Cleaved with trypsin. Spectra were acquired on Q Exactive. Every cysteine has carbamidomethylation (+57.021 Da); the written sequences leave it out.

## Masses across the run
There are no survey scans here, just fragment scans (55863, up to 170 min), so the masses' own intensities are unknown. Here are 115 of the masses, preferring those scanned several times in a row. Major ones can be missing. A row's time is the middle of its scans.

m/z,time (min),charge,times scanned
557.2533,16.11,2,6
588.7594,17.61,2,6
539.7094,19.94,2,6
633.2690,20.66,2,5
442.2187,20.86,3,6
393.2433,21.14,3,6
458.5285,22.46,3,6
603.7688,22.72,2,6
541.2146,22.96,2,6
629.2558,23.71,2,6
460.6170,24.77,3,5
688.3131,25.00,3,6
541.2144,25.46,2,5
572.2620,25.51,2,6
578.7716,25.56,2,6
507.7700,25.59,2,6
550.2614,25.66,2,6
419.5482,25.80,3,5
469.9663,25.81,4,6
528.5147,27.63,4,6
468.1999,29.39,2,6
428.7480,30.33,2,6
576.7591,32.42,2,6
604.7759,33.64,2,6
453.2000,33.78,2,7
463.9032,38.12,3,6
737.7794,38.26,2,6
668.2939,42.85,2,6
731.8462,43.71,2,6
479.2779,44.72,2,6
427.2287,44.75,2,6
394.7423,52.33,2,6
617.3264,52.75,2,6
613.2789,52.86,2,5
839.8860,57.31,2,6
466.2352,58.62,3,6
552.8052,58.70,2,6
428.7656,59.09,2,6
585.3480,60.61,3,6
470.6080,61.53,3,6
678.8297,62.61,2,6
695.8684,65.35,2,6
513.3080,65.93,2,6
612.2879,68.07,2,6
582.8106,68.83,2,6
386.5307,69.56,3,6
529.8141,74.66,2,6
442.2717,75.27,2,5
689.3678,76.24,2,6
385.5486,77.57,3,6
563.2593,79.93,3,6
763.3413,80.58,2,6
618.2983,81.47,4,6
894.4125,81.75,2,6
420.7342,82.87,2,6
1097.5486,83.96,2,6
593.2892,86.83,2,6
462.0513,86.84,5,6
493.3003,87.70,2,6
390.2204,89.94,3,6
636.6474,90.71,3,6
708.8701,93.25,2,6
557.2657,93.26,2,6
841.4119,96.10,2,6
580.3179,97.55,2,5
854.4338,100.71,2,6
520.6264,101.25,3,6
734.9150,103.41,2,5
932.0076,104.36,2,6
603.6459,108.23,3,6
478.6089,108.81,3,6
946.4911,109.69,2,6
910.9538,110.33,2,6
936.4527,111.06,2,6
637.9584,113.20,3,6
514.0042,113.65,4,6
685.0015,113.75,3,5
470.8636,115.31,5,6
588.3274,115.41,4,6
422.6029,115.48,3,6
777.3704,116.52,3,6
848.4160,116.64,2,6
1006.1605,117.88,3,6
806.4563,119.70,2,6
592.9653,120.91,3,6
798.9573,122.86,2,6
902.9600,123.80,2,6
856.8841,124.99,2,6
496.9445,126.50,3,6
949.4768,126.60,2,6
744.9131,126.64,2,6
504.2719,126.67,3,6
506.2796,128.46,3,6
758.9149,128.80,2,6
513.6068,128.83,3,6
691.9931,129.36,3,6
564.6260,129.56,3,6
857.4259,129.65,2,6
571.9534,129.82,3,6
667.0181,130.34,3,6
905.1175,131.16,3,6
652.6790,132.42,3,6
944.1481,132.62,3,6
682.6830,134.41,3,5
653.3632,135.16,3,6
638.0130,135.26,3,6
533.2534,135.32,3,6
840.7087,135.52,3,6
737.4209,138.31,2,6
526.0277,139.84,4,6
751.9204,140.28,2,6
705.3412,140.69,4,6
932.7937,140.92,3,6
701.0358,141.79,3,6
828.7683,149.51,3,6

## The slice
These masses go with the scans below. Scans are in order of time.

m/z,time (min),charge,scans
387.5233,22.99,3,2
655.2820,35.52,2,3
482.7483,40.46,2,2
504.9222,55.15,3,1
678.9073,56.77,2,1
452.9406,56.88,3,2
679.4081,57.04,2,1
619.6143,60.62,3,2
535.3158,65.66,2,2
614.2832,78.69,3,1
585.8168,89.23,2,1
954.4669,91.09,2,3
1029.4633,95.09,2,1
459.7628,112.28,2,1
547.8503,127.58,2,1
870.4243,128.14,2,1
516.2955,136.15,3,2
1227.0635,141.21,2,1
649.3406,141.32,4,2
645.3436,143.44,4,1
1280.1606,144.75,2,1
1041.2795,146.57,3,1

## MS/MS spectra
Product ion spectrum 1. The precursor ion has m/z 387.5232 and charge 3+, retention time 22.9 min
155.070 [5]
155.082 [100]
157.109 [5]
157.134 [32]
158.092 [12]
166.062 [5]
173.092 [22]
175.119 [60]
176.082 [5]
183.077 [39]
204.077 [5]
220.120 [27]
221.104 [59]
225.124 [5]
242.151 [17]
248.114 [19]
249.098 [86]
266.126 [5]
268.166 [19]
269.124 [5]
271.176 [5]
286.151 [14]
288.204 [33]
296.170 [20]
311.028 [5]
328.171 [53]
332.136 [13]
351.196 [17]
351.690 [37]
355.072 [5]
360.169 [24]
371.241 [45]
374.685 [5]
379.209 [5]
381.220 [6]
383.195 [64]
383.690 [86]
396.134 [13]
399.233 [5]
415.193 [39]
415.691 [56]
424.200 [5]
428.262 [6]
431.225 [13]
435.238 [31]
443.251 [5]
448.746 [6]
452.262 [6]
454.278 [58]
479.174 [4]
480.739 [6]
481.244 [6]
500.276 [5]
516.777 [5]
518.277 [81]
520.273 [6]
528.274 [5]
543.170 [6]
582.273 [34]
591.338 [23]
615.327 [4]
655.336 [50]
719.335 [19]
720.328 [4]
Call: EAIQHM(ox)M(ox)IR
ID confidence: 99%
Peak assignments: 518.277 (y4-CH4SO), 175.119 (y1), 415.691 (y6-NH3(2+)), 328.171 (y5-CH4SO(2+)), 655.336 (y5-CH4SO), 371.241 (y3-CH4SO), 183.077 (b2-H2O), 582.273 (y4), 288.204 (y2), 435.238 (y3), 360.169 (y5(2+)), 173.092 (a2), 719.335 (y5), 158.092 (y1-NH3), 481.244 (y7(2+) 13C), 448.746 (y7-CH4SO(2+)), 480.739 (y7(2+)), 379.209 (IQH internal), 424.200 (y6(2+)), 271.176 (y2-NH3), 157.109 (y1-H2O)

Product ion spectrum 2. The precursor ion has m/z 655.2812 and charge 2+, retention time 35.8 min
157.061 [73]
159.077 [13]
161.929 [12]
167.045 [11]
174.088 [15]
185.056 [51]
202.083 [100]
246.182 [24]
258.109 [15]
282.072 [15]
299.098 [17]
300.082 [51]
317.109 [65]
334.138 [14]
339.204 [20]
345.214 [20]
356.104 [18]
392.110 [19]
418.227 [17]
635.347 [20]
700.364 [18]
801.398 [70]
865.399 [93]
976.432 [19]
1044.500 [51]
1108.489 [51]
Call: SNDENDEM(ox)LVK
ID confidence: 75%
Peak assignments: 202.083 (b2), 317.109 (b3), 300.082 (b3-NH3), 1108.489 (y9), 185.056 (b2-NH3), 246.182 (y2), 635.347 (y5), 392.110 (DEM(ox) internal), 976.432 (y8-NH3), 299.098 (b3-H2O), 174.088 (a2)

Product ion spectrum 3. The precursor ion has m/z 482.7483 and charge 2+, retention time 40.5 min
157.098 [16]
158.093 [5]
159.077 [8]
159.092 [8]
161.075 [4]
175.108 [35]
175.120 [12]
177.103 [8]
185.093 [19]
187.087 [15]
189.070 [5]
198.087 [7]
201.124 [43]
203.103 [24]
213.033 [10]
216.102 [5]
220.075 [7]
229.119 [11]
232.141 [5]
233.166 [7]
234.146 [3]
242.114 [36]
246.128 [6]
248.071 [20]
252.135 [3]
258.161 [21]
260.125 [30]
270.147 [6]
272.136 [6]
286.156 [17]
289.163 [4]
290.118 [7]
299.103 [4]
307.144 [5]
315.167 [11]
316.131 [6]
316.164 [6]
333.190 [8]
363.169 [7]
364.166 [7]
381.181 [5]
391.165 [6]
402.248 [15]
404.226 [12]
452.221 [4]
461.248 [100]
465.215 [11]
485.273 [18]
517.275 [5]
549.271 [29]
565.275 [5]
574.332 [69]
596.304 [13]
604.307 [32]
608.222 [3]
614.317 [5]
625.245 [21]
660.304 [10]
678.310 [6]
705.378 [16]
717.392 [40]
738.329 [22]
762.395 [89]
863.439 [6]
Call: TTGMLGATGR
ID confidence: 99%
Peak assignments: 461.248 (y5), 762.395 (y8), 574.332 (y6), 242.114 (b3-H2O), 175.108 (a2), 260.125 (b3), 203.103 (b2), 185.093 (b2-H2O), 705.378 (y7), 404.226 (y4), 175.120 (y1), 159.077 (TG internal), 333.190 (y3), 290.118 (TGM internal), 363.169 (a4), 316.164 (y3-NH3), 863.439 (y9), 391.165 (b4), 158.093 (y1-NH3), 189.070 (GM internal), 232.141 (y2), 161.075 (GM-CO internal)

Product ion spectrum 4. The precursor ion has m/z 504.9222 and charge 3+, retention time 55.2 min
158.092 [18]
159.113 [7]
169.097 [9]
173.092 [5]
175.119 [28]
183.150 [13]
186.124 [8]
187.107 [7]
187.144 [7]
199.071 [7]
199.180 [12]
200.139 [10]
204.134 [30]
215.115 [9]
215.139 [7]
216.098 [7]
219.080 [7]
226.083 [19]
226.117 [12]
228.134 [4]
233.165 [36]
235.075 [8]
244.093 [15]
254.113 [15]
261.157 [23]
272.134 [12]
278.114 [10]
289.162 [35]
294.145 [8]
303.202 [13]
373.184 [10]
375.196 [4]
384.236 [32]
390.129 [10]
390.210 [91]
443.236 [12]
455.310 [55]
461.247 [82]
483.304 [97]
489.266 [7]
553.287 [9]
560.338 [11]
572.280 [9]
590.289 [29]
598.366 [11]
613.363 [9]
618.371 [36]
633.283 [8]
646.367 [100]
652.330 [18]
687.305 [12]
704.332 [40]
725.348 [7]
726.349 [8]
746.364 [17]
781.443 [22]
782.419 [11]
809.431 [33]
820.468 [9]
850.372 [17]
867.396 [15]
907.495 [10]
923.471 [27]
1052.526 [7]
Call: RINVYYNEATGGR
ID confidence: 99%
Peak assignments: 646.367 (b5), 483.304 (b4), 390.210 (y4), 461.247 (y5), 455.310 (a4), 704.332 (y7), 618.371 (a5), 289.162 (y3), 809.431 (b6), 384.236 (b3), 590.289 (y6), 175.119 (y1), 923.471 (b7), 226.083 (NE-H2O internal), 158.092 (y1-NH3), 850.372 (y8-NH3), 867.396 (y8), 244.093 (NE internal), 443.236 (y5-H2O), 272.134 (y3-NH3), 687.305 (y7-NH3), 200.139 (IN-CO internal), 373.184 (y4-NH3), 278.114 (YN internal), 572.280 (y6-H2O), 215.115 (y2-NH3), 1052.526 (b8), 216.098 (TGG internal), 173.092 (AT internal), 228.134 (IN internal)

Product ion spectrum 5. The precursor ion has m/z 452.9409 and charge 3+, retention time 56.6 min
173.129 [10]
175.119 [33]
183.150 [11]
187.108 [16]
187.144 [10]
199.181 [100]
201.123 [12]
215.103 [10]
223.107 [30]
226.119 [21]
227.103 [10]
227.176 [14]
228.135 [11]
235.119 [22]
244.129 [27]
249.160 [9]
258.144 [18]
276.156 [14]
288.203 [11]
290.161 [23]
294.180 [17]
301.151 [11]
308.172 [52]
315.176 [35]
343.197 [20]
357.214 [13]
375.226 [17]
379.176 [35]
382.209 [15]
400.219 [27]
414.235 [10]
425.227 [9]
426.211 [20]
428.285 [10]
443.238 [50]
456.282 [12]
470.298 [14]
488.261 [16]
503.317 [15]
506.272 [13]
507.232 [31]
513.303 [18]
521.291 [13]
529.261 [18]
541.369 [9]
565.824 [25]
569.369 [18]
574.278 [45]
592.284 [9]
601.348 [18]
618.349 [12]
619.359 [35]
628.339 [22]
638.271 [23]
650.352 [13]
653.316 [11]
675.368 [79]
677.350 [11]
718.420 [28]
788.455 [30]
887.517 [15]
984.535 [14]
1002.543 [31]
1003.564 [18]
Call: LIKDVLGDKVEK
ID confidence: 99%
Peak assignments: 199.181 (a2), 675.368 (y6), 1002.543 (y9), 788.455 (y7), 400.219 (GDKV internal), 565.824 (y10(2+)), 343.197 (KDV internal), 258.144 (y2-H2O), 569.369 (b5), 375.226 (y3), 503.317 (y4), 887.517 (y8), 276.156 (y2), 470.298 (b4), 227.176 (b2), 984.535 (y9-H2O), 357.214 (y3-H2O), 618.349 (y5), 456.282 (IKDV internal), 301.151 (GDK internal), 414.235 (LGDK internal), 541.369 (a5)

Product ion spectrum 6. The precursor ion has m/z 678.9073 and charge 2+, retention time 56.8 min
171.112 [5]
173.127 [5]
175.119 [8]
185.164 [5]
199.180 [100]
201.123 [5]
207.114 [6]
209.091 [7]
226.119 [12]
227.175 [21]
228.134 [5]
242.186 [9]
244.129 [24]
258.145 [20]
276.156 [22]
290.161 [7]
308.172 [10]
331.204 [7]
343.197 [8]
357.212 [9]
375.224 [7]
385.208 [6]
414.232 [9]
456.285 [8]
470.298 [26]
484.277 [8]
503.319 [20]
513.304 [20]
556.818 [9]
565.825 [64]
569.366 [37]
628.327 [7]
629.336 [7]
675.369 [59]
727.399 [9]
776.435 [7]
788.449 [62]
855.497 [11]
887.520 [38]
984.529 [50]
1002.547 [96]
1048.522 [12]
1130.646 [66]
The same neutral mass as scan 5, at another charge and at about the same time. The peaks in common include that scan's y2, y3, y4, y6, y7, y8, y9 and y10(2+).
Call: LIKDVLGDKVEK
ID confidence: 99%
Peak assignments: 199.180 (a2), 1002.547 (y9), 1130.646 (y10), 565.825 (y10(2+)), 788.449 (y7), 675.369 (y6), 984.529 (y9-H2O), 887.520 (y8), 569.366 (b5), 470.298 (b4), 244.129 (KD internal), 276.156 (y2), 227.175 (b2), 503.319 (y4), 258.145 (y2-H2O), 357.212 (y3-H2O), 242.186 (IK internal), 556.818 (y10-H2O(2+)), 414.232 (LGDK internal), 456.285 (IKDV internal), 343.197 (KDV internal), 375.224 (y3), 385.208 (DVLG internal), 171.112 (LG internal)

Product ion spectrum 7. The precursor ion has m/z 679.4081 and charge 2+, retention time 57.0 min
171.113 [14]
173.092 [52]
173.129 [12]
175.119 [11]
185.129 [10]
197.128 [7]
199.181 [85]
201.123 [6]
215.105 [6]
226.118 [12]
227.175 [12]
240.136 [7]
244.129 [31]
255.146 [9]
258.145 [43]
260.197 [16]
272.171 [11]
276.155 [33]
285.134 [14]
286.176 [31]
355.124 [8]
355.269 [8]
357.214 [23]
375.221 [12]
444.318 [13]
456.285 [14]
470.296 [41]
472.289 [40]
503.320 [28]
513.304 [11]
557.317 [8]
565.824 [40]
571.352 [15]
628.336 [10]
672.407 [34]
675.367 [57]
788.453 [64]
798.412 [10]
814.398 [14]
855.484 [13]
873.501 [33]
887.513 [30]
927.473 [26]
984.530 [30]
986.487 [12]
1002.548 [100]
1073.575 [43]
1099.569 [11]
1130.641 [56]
Call: LIKDVLGDKVEK isolated at M+1
ID confidence: 99%
Peak assignments: 1002.548 (y9), 199.181 (a2), 788.453 (y7), 675.367 (y6), 1130.641 (y10), 258.145 (y2-H2O), 470.296 (b4), 565.824 (y10(2+)), 276.155 (y2), 244.129 (KD internal), 984.530 (y9-H2O), 887.513 (y8), 503.320 (y4), 357.214 (y3-H2O), 171.113 (LG internal), 456.285 (IKDV internal), 375.221 (y3), 227.175 (b2), 557.317 (y10-NH3(2+)), 355.269 (b3), 215.105 (DV internal)

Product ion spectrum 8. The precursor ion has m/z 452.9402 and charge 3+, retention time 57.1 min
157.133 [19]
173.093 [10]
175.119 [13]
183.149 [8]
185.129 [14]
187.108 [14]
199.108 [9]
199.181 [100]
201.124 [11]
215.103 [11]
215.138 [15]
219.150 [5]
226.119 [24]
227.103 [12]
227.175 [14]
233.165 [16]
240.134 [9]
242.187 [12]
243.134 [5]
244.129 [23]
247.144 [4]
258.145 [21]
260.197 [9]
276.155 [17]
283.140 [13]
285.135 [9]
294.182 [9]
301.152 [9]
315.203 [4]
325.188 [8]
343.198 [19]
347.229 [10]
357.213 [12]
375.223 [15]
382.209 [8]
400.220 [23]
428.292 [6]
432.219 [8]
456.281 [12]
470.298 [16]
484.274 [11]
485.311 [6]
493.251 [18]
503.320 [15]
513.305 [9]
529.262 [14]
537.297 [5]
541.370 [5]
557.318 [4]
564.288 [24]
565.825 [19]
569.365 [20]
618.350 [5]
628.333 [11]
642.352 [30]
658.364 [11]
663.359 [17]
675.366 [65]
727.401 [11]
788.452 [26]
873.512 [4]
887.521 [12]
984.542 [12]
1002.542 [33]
Same neutral mass as scan 6, in a different charge state and at about the same time. Shared peaks include that scan's y2, y3, y4, y6, y7, y8, y9 and y10(2+).
Call: LIKDVLGDKVEK
ID confidence: 99%
Peak assignments: 199.181 (a2), 675.366 (y6), 1002.542 (y9), 788.452 (y7), 244.129 (KD internal), 400.220 (GDKV internal), 258.145 (y2-H2O), 569.365 (b5), 565.825 (y10(2+)), 343.198 (KDV internal), 276.155 (y2), 470.298 (b4), 375.223 (y3), 503.320 (y4), 187.108 (DV-CO internal), 227.175 (b2), 456.281 (IKDV internal), 984.542 (y9-H2O), 242.187 (IK internal), 357.213 (y3-H2O), 887.521 (y8), 215.103 (DV internal), 301.152 (GDK internal), 485.311 (y4-H2O), 618.350 (y5), 541.370 (a5)

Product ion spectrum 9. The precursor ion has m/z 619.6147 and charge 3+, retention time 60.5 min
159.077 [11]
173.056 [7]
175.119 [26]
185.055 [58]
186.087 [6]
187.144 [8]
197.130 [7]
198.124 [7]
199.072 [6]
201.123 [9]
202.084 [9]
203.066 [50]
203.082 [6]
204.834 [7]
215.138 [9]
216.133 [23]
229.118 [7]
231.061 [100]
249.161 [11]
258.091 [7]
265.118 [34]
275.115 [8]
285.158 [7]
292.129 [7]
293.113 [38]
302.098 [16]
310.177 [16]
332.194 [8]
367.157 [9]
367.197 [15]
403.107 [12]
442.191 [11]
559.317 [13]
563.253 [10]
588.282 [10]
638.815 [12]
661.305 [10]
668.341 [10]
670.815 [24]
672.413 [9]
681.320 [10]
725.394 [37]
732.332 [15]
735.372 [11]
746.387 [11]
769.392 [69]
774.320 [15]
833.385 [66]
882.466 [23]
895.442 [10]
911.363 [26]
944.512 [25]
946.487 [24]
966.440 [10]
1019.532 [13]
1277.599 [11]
Call: DDASKPCHLTAFM(ox)GYK
ID confidence: 99%
Peak assignments: 231.061 (b2), 769.392 (y7-CH4SO), 833.385 (y7), 203.066 (a2), 911.363 (b8), 670.815 (y11(2+)), 946.487 (y8), 882.466 (y8-CH4SO), 310.177 (y2), 302.098 (b3), 367.197 (y3), 774.320 (b7), 732.332 (y6), 1019.532 (y9-CH4SO), 638.815 (y11-CH4SO(2+)), 661.305 (y5), 563.253 (b10(2+)), 668.341 (y6-CH4SO)

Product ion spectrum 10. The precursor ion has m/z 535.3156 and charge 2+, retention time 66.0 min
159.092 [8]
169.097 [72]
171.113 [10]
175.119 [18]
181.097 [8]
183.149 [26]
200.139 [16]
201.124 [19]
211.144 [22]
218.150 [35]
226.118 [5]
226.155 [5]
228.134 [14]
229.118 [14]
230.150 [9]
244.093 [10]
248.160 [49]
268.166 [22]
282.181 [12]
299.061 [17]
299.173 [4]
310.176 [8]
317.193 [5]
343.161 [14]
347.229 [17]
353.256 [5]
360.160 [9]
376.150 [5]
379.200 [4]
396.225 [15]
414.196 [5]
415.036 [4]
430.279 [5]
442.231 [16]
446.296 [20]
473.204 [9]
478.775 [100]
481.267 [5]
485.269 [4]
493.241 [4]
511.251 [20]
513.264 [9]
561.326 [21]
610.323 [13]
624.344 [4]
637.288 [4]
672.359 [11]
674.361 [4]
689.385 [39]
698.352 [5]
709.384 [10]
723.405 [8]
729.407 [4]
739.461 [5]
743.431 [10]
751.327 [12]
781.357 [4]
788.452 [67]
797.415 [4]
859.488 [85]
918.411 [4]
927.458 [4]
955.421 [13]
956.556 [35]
Call: IPAVQDVVTK
ID confidence: 99%
Peak assignments: 478.775 (y9(2+)), 859.488 (y8), 169.097 (PA internal), 788.452 (y7), 248.160 (y2), 689.385 (y6), 183.149 (a2), 268.166 (PAV internal), 211.144 (b2), 561.326 (y5), 446.296 (y4), 511.251 (PAVQD internal), 201.124 (VT internal), 347.229 (y3), 442.231 (VQDV internal), 200.139 (VQ-CO internal), 396.225 (PAVQ internal), 343.161 (VQD internal), 228.134 (VQ internal), 610.323 (PAVQDV internal), 282.181 (b3), 672.359 (y6-NH3), 171.113 (AV internal), 244.093 (QD internal), 230.150 (y2-H2O), 723.405 (b7), 414.196 (AVQD internal), 299.173 (AVQ internal)

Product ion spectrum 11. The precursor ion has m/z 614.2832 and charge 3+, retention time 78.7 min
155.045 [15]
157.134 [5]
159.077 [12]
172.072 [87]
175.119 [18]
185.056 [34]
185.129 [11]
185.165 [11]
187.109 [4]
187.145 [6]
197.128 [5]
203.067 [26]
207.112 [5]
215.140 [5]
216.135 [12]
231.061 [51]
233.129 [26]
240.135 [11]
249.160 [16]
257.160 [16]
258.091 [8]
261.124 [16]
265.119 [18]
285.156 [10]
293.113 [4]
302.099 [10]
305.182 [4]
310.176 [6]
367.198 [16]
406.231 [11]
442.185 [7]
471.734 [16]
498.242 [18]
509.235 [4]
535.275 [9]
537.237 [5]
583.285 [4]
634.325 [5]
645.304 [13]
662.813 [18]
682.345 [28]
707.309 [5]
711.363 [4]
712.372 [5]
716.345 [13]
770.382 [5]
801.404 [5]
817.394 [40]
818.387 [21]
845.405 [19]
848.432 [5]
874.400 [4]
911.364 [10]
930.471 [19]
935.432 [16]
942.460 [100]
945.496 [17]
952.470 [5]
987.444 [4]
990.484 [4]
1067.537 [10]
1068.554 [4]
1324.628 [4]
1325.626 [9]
Compared with scan 9, the neutral mass is about 15.99 Da lighter. Shared peaks include scan 9's b2, b3, b8, y2 and y3. Moved by the same mass, divided by the ion's charge: that scan's y5 to 645.304, y6 to 716.345, y7 to 817.394, y8 to 930.471, y11(2+) to 662.813.
Call: DDASKPCHLTAFMGYK
ID confidence: 99%
Peak assignments: 231.061 (b2), 817.394 (y7), 203.067 (a2), 930.471 (y8), 498.242 (y4), 662.813 (y11(2+)), 367.198 (y3), 716.345 (y6), 645.304 (y5), 1067.537 (y9), 302.099 (b3), 911.364 (b8), 310.176 (y2), 770.382 (y13(2+)), 1324.628 (y11)

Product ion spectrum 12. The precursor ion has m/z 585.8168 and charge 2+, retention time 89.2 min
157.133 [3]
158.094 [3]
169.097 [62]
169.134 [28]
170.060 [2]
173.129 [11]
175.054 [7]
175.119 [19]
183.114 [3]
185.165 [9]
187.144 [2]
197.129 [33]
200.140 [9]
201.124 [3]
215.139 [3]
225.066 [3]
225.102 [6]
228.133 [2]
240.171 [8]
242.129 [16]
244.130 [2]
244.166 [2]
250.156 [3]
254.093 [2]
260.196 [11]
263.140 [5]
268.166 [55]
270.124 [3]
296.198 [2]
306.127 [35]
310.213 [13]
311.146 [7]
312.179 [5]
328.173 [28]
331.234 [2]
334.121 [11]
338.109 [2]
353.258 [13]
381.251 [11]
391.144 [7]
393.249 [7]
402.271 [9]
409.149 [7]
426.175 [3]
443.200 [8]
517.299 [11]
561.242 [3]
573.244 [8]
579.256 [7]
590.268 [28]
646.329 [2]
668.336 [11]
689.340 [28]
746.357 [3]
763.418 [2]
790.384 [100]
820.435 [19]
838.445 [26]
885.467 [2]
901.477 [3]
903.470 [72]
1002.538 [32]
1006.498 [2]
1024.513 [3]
Call: APVITVFDH(ox)R
ID confidence: 75%
Peak assignments: 790.384 (y6), 903.470 (y7), 169.097 (b2), 268.166 (b3), 197.129 (PV internal), 1002.538 (y8), 328.173 (y2), 169.134 (PV-CO internal), 590.268 (y4), 689.340 (y5), 175.119 (y1), 353.258 (a4), 310.213 (PVI internal), 381.251 (b4), 173.129 (TV-CO internal), 240.171 (a3), 573.244 (y4-NH3), 443.200 (y3), 311.146 (y2-NH3), 250.156 (b3-H2O), 426.175 (y3-NH3), 215.139 (IT internal), 201.124 (TV internal), 158.094 (y1-NH3), 183.114 (TV-H2O internal), 885.467 (y7-H2O), 187.144 (IT-CO internal)

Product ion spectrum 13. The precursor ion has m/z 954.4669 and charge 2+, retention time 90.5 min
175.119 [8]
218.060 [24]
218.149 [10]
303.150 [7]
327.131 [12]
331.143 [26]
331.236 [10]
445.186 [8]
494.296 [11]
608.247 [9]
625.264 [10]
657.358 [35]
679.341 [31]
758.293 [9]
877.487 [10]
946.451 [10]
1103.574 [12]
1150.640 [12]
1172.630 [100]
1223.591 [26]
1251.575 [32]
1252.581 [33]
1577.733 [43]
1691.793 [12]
Call: CGINYQPPTVVPGGDLAK with a sodium ion in place of a proton (+21.982 Da); the site is not settled
ID confidence: 90%
Peak assignments: 1172.630 (y12), 1577.733 (b15), 679.341 (y7), 331.143 (b3), 218.060 (b2), 494.296 (PPTVV internal), 218.149 (y2), 331.236 (y3), 877.487 (y9), 608.247 (b5), 445.186 (b4), 303.150 (a3)

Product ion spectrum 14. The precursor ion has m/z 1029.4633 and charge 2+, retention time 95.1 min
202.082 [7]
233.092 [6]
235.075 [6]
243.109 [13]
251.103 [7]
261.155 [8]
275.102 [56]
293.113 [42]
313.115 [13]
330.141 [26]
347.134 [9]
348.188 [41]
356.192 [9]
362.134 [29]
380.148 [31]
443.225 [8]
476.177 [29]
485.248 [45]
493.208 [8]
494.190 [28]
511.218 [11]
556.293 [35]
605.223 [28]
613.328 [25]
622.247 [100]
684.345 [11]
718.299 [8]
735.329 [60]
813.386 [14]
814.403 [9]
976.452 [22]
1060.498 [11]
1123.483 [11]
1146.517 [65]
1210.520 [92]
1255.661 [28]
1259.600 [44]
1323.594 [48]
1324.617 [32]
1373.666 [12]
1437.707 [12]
Call: not identified

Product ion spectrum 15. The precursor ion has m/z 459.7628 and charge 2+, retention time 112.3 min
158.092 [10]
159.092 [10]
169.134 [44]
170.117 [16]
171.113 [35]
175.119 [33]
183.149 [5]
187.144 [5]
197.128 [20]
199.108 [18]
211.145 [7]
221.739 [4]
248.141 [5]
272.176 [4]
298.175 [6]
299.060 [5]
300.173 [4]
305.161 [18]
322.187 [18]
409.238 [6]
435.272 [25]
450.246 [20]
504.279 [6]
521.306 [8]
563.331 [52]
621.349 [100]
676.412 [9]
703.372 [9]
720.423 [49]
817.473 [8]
Call: TPVWLFR
ID confidence: 99%
Peak assignments: 621.349 (y4), 720.423 (y5), 169.134 (PV-CO internal), 171.113 (a2), 175.119 (y1), 435.272 (y3), 197.128 (PV internal), 199.108 (b2), 305.161 (y2-NH3), 322.187 (y2), 158.092 (y1-NH3), 159.092 (Imm-W), 817.473 (y6), 409.238 (y6(2+)), 298.175 (b3), 300.173 (WL internal), 272.176 (WL-CO internal)

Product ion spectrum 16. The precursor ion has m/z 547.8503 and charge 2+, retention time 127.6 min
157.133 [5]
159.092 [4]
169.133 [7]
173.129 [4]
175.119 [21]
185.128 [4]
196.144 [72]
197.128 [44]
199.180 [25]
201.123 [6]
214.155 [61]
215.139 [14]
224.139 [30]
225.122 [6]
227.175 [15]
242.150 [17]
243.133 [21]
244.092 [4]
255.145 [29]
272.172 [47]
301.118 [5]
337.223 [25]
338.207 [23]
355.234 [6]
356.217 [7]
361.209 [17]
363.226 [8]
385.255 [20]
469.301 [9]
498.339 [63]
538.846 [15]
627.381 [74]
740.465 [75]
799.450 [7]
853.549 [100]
Call: QILLELLPR
ID confidence: 99%
Peak assignments: 853.549 (y7), 740.465 (y6), 627.381 (y5), 498.339 (y4), 214.155 (a2), 272.172 (y2), 224.139 (b2-H2O), 255.145 (y2-NH3), 337.223 (b3-H2O), 199.180 (IL-CO internal), 338.207 (b3-NH3), 243.133 (LE internal), 175.119 (y1), 385.255 (y3), 242.150 (b2), 227.175 (IL internal), 538.846 (p-H2O(2+)), 215.139 (LE-CO internal), 469.301 (ILLE internal), 356.217 (LLE internal), 355.234 (b3), 225.122 (b2-NH3)

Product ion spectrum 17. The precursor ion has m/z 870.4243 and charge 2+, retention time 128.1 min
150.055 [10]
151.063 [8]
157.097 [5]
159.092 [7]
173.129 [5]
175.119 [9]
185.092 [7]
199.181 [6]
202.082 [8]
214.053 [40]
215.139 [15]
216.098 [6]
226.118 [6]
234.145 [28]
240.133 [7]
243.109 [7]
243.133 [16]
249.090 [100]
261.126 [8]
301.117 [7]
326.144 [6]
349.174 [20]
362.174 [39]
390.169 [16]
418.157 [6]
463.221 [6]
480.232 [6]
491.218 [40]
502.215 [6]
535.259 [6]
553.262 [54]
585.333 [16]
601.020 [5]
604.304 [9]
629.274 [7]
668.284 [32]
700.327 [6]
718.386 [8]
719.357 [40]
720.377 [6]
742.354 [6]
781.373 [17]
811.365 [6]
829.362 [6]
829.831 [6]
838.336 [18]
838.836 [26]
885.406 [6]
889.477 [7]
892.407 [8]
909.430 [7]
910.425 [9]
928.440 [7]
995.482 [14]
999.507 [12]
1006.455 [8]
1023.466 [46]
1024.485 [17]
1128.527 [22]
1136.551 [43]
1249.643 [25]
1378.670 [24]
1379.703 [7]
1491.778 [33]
Call: TM(ox)LELLNQLDGFDSK
ID confidence: 90%
Peak assignments: 249.090 (b2), 553.262 (y5), 1023.466 (y9), 1136.551 (y10), 491.218 (b4), 362.174 (b3), 1491.778 (y13), 668.284 (y6), 234.145 (y2), 1249.643 (y11), 1378.670 (y12), 349.174 (y3), 781.373 (y7), 390.169 (M(ox)LE internal), 243.133 (LE internal), 215.139 (LE-CO internal), 604.304 (b5), 1006.455 (y9-NH3), 892.407 (y8-NH3), 261.126 (M(ox)L internal), 909.430 (y8), 243.109 (NQ internal), 185.092 (b2-CH4SO), 535.259 (y5-H2O), 463.221 (a4)

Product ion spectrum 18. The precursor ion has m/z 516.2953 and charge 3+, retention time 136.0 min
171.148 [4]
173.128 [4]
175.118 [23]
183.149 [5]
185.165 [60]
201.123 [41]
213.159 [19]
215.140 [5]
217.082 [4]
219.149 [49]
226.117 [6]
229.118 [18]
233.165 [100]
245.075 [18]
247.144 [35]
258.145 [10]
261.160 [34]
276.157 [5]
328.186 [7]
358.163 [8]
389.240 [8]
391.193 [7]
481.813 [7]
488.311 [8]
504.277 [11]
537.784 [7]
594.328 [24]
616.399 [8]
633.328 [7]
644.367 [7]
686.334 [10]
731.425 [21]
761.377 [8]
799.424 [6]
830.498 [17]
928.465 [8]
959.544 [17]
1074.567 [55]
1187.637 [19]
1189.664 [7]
Call: IFVIDEVDKVLEK
ID confidence: 99%
Peak assignments: 233.165 (a2), 185.165 (VI-CO internal), 1074.567 (y9), 219.149 (FV-CO internal), 201.123 (ID-CO internal), 247.144 (FV internal), 261.160 (b2), 594.328 (y10(2+)), 731.425 (y6), 1187.637 (y10), 213.159 (VI internal), 229.118 (ID internal), 245.075 (DE internal), 830.498 (y7), 959.544 (y8), 258.145 (y2-H2O), 389.240 (y3), 358.163 (IDE internal), 616.399 (y5), 488.311 (y4), 537.784 (y9(2+)), 328.186 (VID internal), 276.157 (y2), 217.082 (DE-CO internal)

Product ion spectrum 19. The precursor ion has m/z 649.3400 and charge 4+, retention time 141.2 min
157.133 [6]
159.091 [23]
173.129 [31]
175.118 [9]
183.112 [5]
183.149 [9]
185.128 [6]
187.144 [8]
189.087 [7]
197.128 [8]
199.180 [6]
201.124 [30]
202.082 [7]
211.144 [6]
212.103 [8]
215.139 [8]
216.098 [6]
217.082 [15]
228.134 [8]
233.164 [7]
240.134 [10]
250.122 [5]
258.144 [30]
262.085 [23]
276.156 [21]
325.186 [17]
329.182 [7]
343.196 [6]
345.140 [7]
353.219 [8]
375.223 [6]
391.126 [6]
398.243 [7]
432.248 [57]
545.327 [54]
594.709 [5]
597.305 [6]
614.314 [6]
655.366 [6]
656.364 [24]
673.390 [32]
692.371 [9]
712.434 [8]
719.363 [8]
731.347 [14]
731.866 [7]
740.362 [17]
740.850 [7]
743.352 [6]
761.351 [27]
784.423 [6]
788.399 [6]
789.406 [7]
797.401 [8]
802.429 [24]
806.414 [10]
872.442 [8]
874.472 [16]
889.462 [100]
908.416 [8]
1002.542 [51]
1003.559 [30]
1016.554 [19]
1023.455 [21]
Call: M(ox)NEKEIFDKVQTIISEQLGVEK
ID confidence: 99%
Peak assignments: 889.462 (y8), 432.248 (y4), 545.327 (y5), 1002.542 (y9), 673.390 (y6), 173.129 (IS-CO internal), 201.124 (IS internal), 258.144 (y2-H2O), 761.351 (b6), 802.429 (y7), 656.364 (y6-NH3), 262.085 (b2), 1023.455 (b8), 276.156 (y2), 740.362 (b12(2+)), 217.082 (SE internal), 731.347 (b12-H2O(2+)), 187.144 (TI-CO internal), 228.134 (VQ internal), 215.139 (TI internal), 908.416 (b7), 872.442 (y8-NH3), 197.128 (TI-H2O internal), 329.182 (VQT internal), 398.243 (QLGV internal), 189.087 (SE-CO internal), 345.140 (SEQ internal), 784.423 (y7-H2O), 375.223 (y3), 391.126 (b3), 788.399 (b13-NH3(2+)), 655.366 (y6-H2O), 343.196 (DKV internal), 183.112 (IS-H2O internal)

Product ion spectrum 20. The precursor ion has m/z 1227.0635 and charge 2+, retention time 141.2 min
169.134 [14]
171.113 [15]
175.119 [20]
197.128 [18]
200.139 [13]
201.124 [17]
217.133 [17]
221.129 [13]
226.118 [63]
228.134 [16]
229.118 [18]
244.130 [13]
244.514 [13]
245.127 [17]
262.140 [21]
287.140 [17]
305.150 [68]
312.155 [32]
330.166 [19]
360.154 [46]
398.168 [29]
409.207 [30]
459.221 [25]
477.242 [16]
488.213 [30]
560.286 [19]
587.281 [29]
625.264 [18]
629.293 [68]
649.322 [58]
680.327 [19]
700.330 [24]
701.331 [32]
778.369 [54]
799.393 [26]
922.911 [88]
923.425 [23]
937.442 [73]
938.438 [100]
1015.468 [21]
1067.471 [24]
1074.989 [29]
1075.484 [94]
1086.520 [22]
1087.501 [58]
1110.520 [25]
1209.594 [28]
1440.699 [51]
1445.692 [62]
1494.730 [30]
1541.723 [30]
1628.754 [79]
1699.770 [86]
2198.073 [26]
Call: no confident match

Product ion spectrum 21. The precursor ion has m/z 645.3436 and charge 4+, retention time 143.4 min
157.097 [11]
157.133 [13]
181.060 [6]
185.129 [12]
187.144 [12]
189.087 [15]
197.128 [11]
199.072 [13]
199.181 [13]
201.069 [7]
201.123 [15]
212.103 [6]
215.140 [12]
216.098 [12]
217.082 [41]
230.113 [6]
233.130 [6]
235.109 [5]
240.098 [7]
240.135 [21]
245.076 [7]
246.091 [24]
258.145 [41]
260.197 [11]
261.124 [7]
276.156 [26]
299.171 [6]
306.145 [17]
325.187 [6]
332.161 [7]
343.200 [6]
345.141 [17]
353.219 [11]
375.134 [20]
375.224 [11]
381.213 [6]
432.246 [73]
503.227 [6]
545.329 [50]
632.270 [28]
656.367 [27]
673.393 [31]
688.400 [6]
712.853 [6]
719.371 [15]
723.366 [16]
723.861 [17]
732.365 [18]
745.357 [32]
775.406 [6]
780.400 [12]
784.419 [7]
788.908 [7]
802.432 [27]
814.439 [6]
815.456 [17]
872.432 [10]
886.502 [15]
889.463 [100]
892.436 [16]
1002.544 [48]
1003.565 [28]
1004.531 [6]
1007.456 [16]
Compared with scan 19, the neutral mass is about 15.99 Da lighter. The peaks in common include that scan's y2, y3, y4, y5, y6, y7, y8 and y9. Shifted by that mass, divided by the ion's charge: that scan's b3 to 375.134, b6 to 745.357, b8 to 1007.456, b12(2+) to 732.365.
Call: MNEKEIFDKVQTIISEQLGVEK
ID confidence: 99%
Peak assignments: 889.463 (y8), 432.246 (y4), 545.329 (y5), 1002.544 (y9), 217.082 (SE internal), 258.145 (y2-H2O), 745.357 (b6), 673.393 (y6), 632.270 (b5), 802.432 (y7), 656.367 (y6-NH3), 276.156 (y2), 246.091 (b2), 375.134 (b3), 732.365 (b12(2+)), 345.141 (SEQ internal), 723.861 (b12-H2O(2+) 13C), 1007.456 (b8), 723.366 (b12-H2O(2+)), 189.087 (SE-CO internal), 201.123 (IS internal), 199.072 (SE-H2O internal), 187.144 (TI-CO internal), 780.400 (b13-NH3(2+)), 215.140 (TI internal), 375.224 (y3), 157.097 (GV internal), 197.128 (TI-H2O internal), 872.432 (y8-NH3), 784.419 (y7-H2O), 788.908 (b13(2+)), 230.113 (QT internal), 343.200 (DKV internal), 212.103 (QT-H2O internal), 503.227 (b4), 299.171 (QLG internal)

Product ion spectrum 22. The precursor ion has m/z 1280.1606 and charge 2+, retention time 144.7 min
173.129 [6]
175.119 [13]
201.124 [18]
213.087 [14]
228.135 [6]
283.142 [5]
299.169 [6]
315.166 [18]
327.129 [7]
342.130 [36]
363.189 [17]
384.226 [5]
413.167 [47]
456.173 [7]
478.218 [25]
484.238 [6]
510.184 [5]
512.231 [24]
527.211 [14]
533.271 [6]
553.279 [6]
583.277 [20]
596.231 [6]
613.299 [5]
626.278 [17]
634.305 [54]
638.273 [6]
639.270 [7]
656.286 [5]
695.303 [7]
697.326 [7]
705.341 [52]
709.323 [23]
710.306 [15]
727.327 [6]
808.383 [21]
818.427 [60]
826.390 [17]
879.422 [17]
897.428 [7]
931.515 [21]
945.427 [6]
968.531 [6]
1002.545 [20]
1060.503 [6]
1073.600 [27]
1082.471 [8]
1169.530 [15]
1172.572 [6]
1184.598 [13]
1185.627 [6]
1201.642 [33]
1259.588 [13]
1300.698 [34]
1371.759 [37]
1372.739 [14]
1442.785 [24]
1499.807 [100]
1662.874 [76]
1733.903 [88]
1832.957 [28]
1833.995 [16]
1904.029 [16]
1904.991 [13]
Call: SINPDEAVAYGAAVQAAILAGVDSEK
ID confidence: 90%
Peak assignments: 1499.807 (y16), 1733.903 (y18), 1662.874 (y17), 818.427 (y8), 634.305 (y6), 705.341 (y7), 413.167 (PDEA internal), 1371.759 (y14), 342.130 (PDE internal), 1300.698 (y13), 1201.642 (y12), 1832.957 (y19), 1073.600 (y11), 478.218 (y4), 1442.785 (y15), 709.323 (b7-H2O), 931.515 (y9), 808.383 (b8-H2O), 583.277 (PDEAVA internal), 1002.545 (y10), 201.124 (b2), 315.166 (b3), 826.390 (b8), 363.189 (y3), 879.422 (b9-H2O), 1904.029 (y20), 710.306 (b7-NH3), 213.087 (PD internal), 1184.598 (y12-NH3), 1259.588 (b13), 456.173 (NPDE internal), 897.428 (b9), 327.129 (NPD internal), 639.270 (b6-NH3), 1060.503 (b10), 727.327 (b7), 638.273 (b6-H2O), 299.169 (AVQ internal), 228.135 (IN internal), 173.129 (a2), 384.226 (QAAI internal), 656.286 (b6)

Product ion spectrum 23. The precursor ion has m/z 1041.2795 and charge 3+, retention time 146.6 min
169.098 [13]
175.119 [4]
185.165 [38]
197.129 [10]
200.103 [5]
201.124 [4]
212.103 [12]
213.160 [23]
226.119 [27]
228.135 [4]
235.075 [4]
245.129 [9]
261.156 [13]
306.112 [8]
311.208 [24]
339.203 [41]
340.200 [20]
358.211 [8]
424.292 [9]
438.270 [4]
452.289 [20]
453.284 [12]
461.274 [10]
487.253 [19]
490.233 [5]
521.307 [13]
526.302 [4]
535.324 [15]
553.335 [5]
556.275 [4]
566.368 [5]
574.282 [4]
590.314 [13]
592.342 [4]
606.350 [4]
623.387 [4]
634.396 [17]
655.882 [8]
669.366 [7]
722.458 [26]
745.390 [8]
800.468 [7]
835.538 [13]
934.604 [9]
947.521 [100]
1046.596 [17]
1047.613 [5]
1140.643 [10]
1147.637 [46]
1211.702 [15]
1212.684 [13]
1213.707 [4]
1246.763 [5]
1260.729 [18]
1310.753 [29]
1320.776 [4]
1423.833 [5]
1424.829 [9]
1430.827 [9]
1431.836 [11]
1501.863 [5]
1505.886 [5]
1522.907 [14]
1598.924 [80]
Call: VIPNKLLGVLSM(ox)AAVPAGLITVPFIESINK isolated at M+1
ID confidence: 90%
Peak assignments: 947.521 (y8), 1598.924 (y15), 1147.637 (y10), 339.203 (AAVP internal), 185.165 (a2), 226.119 (PAG internal), 213.160 (b2), 452.289 (PAGLI internal), 340.200 (PNK internal), 487.253 (PFIE internal), 1260.729 (y11), 1046.596 (y9), 535.324 (b5-NH3), 1522.907 (b15), 835.538 (b8), 590.314 (y5), 261.156 (y2), 169.098 (PA internal), 212.103 (PN internal), 453.284 (IPNK internal), 1431.836 (y13 13C), 461.274 (y4), 197.129 (VP internal), 934.604 (b9), 1430.827 (y13), 1424.829 (b14 13C), 245.129 (PF internal), 358.211 (PFI internal), 306.112 (SM(ox)A internal), 1423.833 (b14), 553.335 (PAGLIT internal), 1505.886 (b15-NH3), 566.368 (PNKLL internal), 1501.863 (y14), 201.124 (LS internal), 228.135 (IN internal), 235.075 (SM(ox) internal), 623.387 (PNKLLG internal)

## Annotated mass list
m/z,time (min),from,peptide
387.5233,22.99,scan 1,EAIQHM(ox)M(ox)IR
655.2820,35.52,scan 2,SNDENDEM(ox)LVK (uncertain)
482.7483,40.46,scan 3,TTGMLGATGR
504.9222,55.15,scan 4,RINVYYNEATGGR
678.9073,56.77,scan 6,LIKDVLGDKVEK
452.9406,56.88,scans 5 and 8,LIKDVLGDKVEK
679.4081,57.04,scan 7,LIKDVLGDKVEK isolated at M+1
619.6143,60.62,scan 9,DDASKPCHLTAFM(ox)GYK
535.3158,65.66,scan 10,IPAVQDVVTK
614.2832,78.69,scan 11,DDASKPCHLTAFMGYK
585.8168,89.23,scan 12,APVITVFDH(ox)R (uncertain)
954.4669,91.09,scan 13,CGINYQPPTVVPGGDLAK + a sodium ion in place of a proton (+21.982 Da) (site open)
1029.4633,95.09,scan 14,no label
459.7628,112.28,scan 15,TPVWLFR
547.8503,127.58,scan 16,QILLELLPR
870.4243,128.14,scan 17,TM(ox)LELLNQLDGFDSK
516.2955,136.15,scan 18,IFVIDEVDKVLEK
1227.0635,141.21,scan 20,no label
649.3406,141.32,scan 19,M(ox)NEKEIFDKVQTIISEQLGVEK
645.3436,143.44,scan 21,MNEKEIFDKVQTIISEQLGVEK
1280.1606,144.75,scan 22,SINPDEAVAYGAAVQAAILAGVDSEK
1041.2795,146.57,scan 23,VIPNKLLGVLSM(ox)AAVPAGLITVPFIESINK isolated at M+1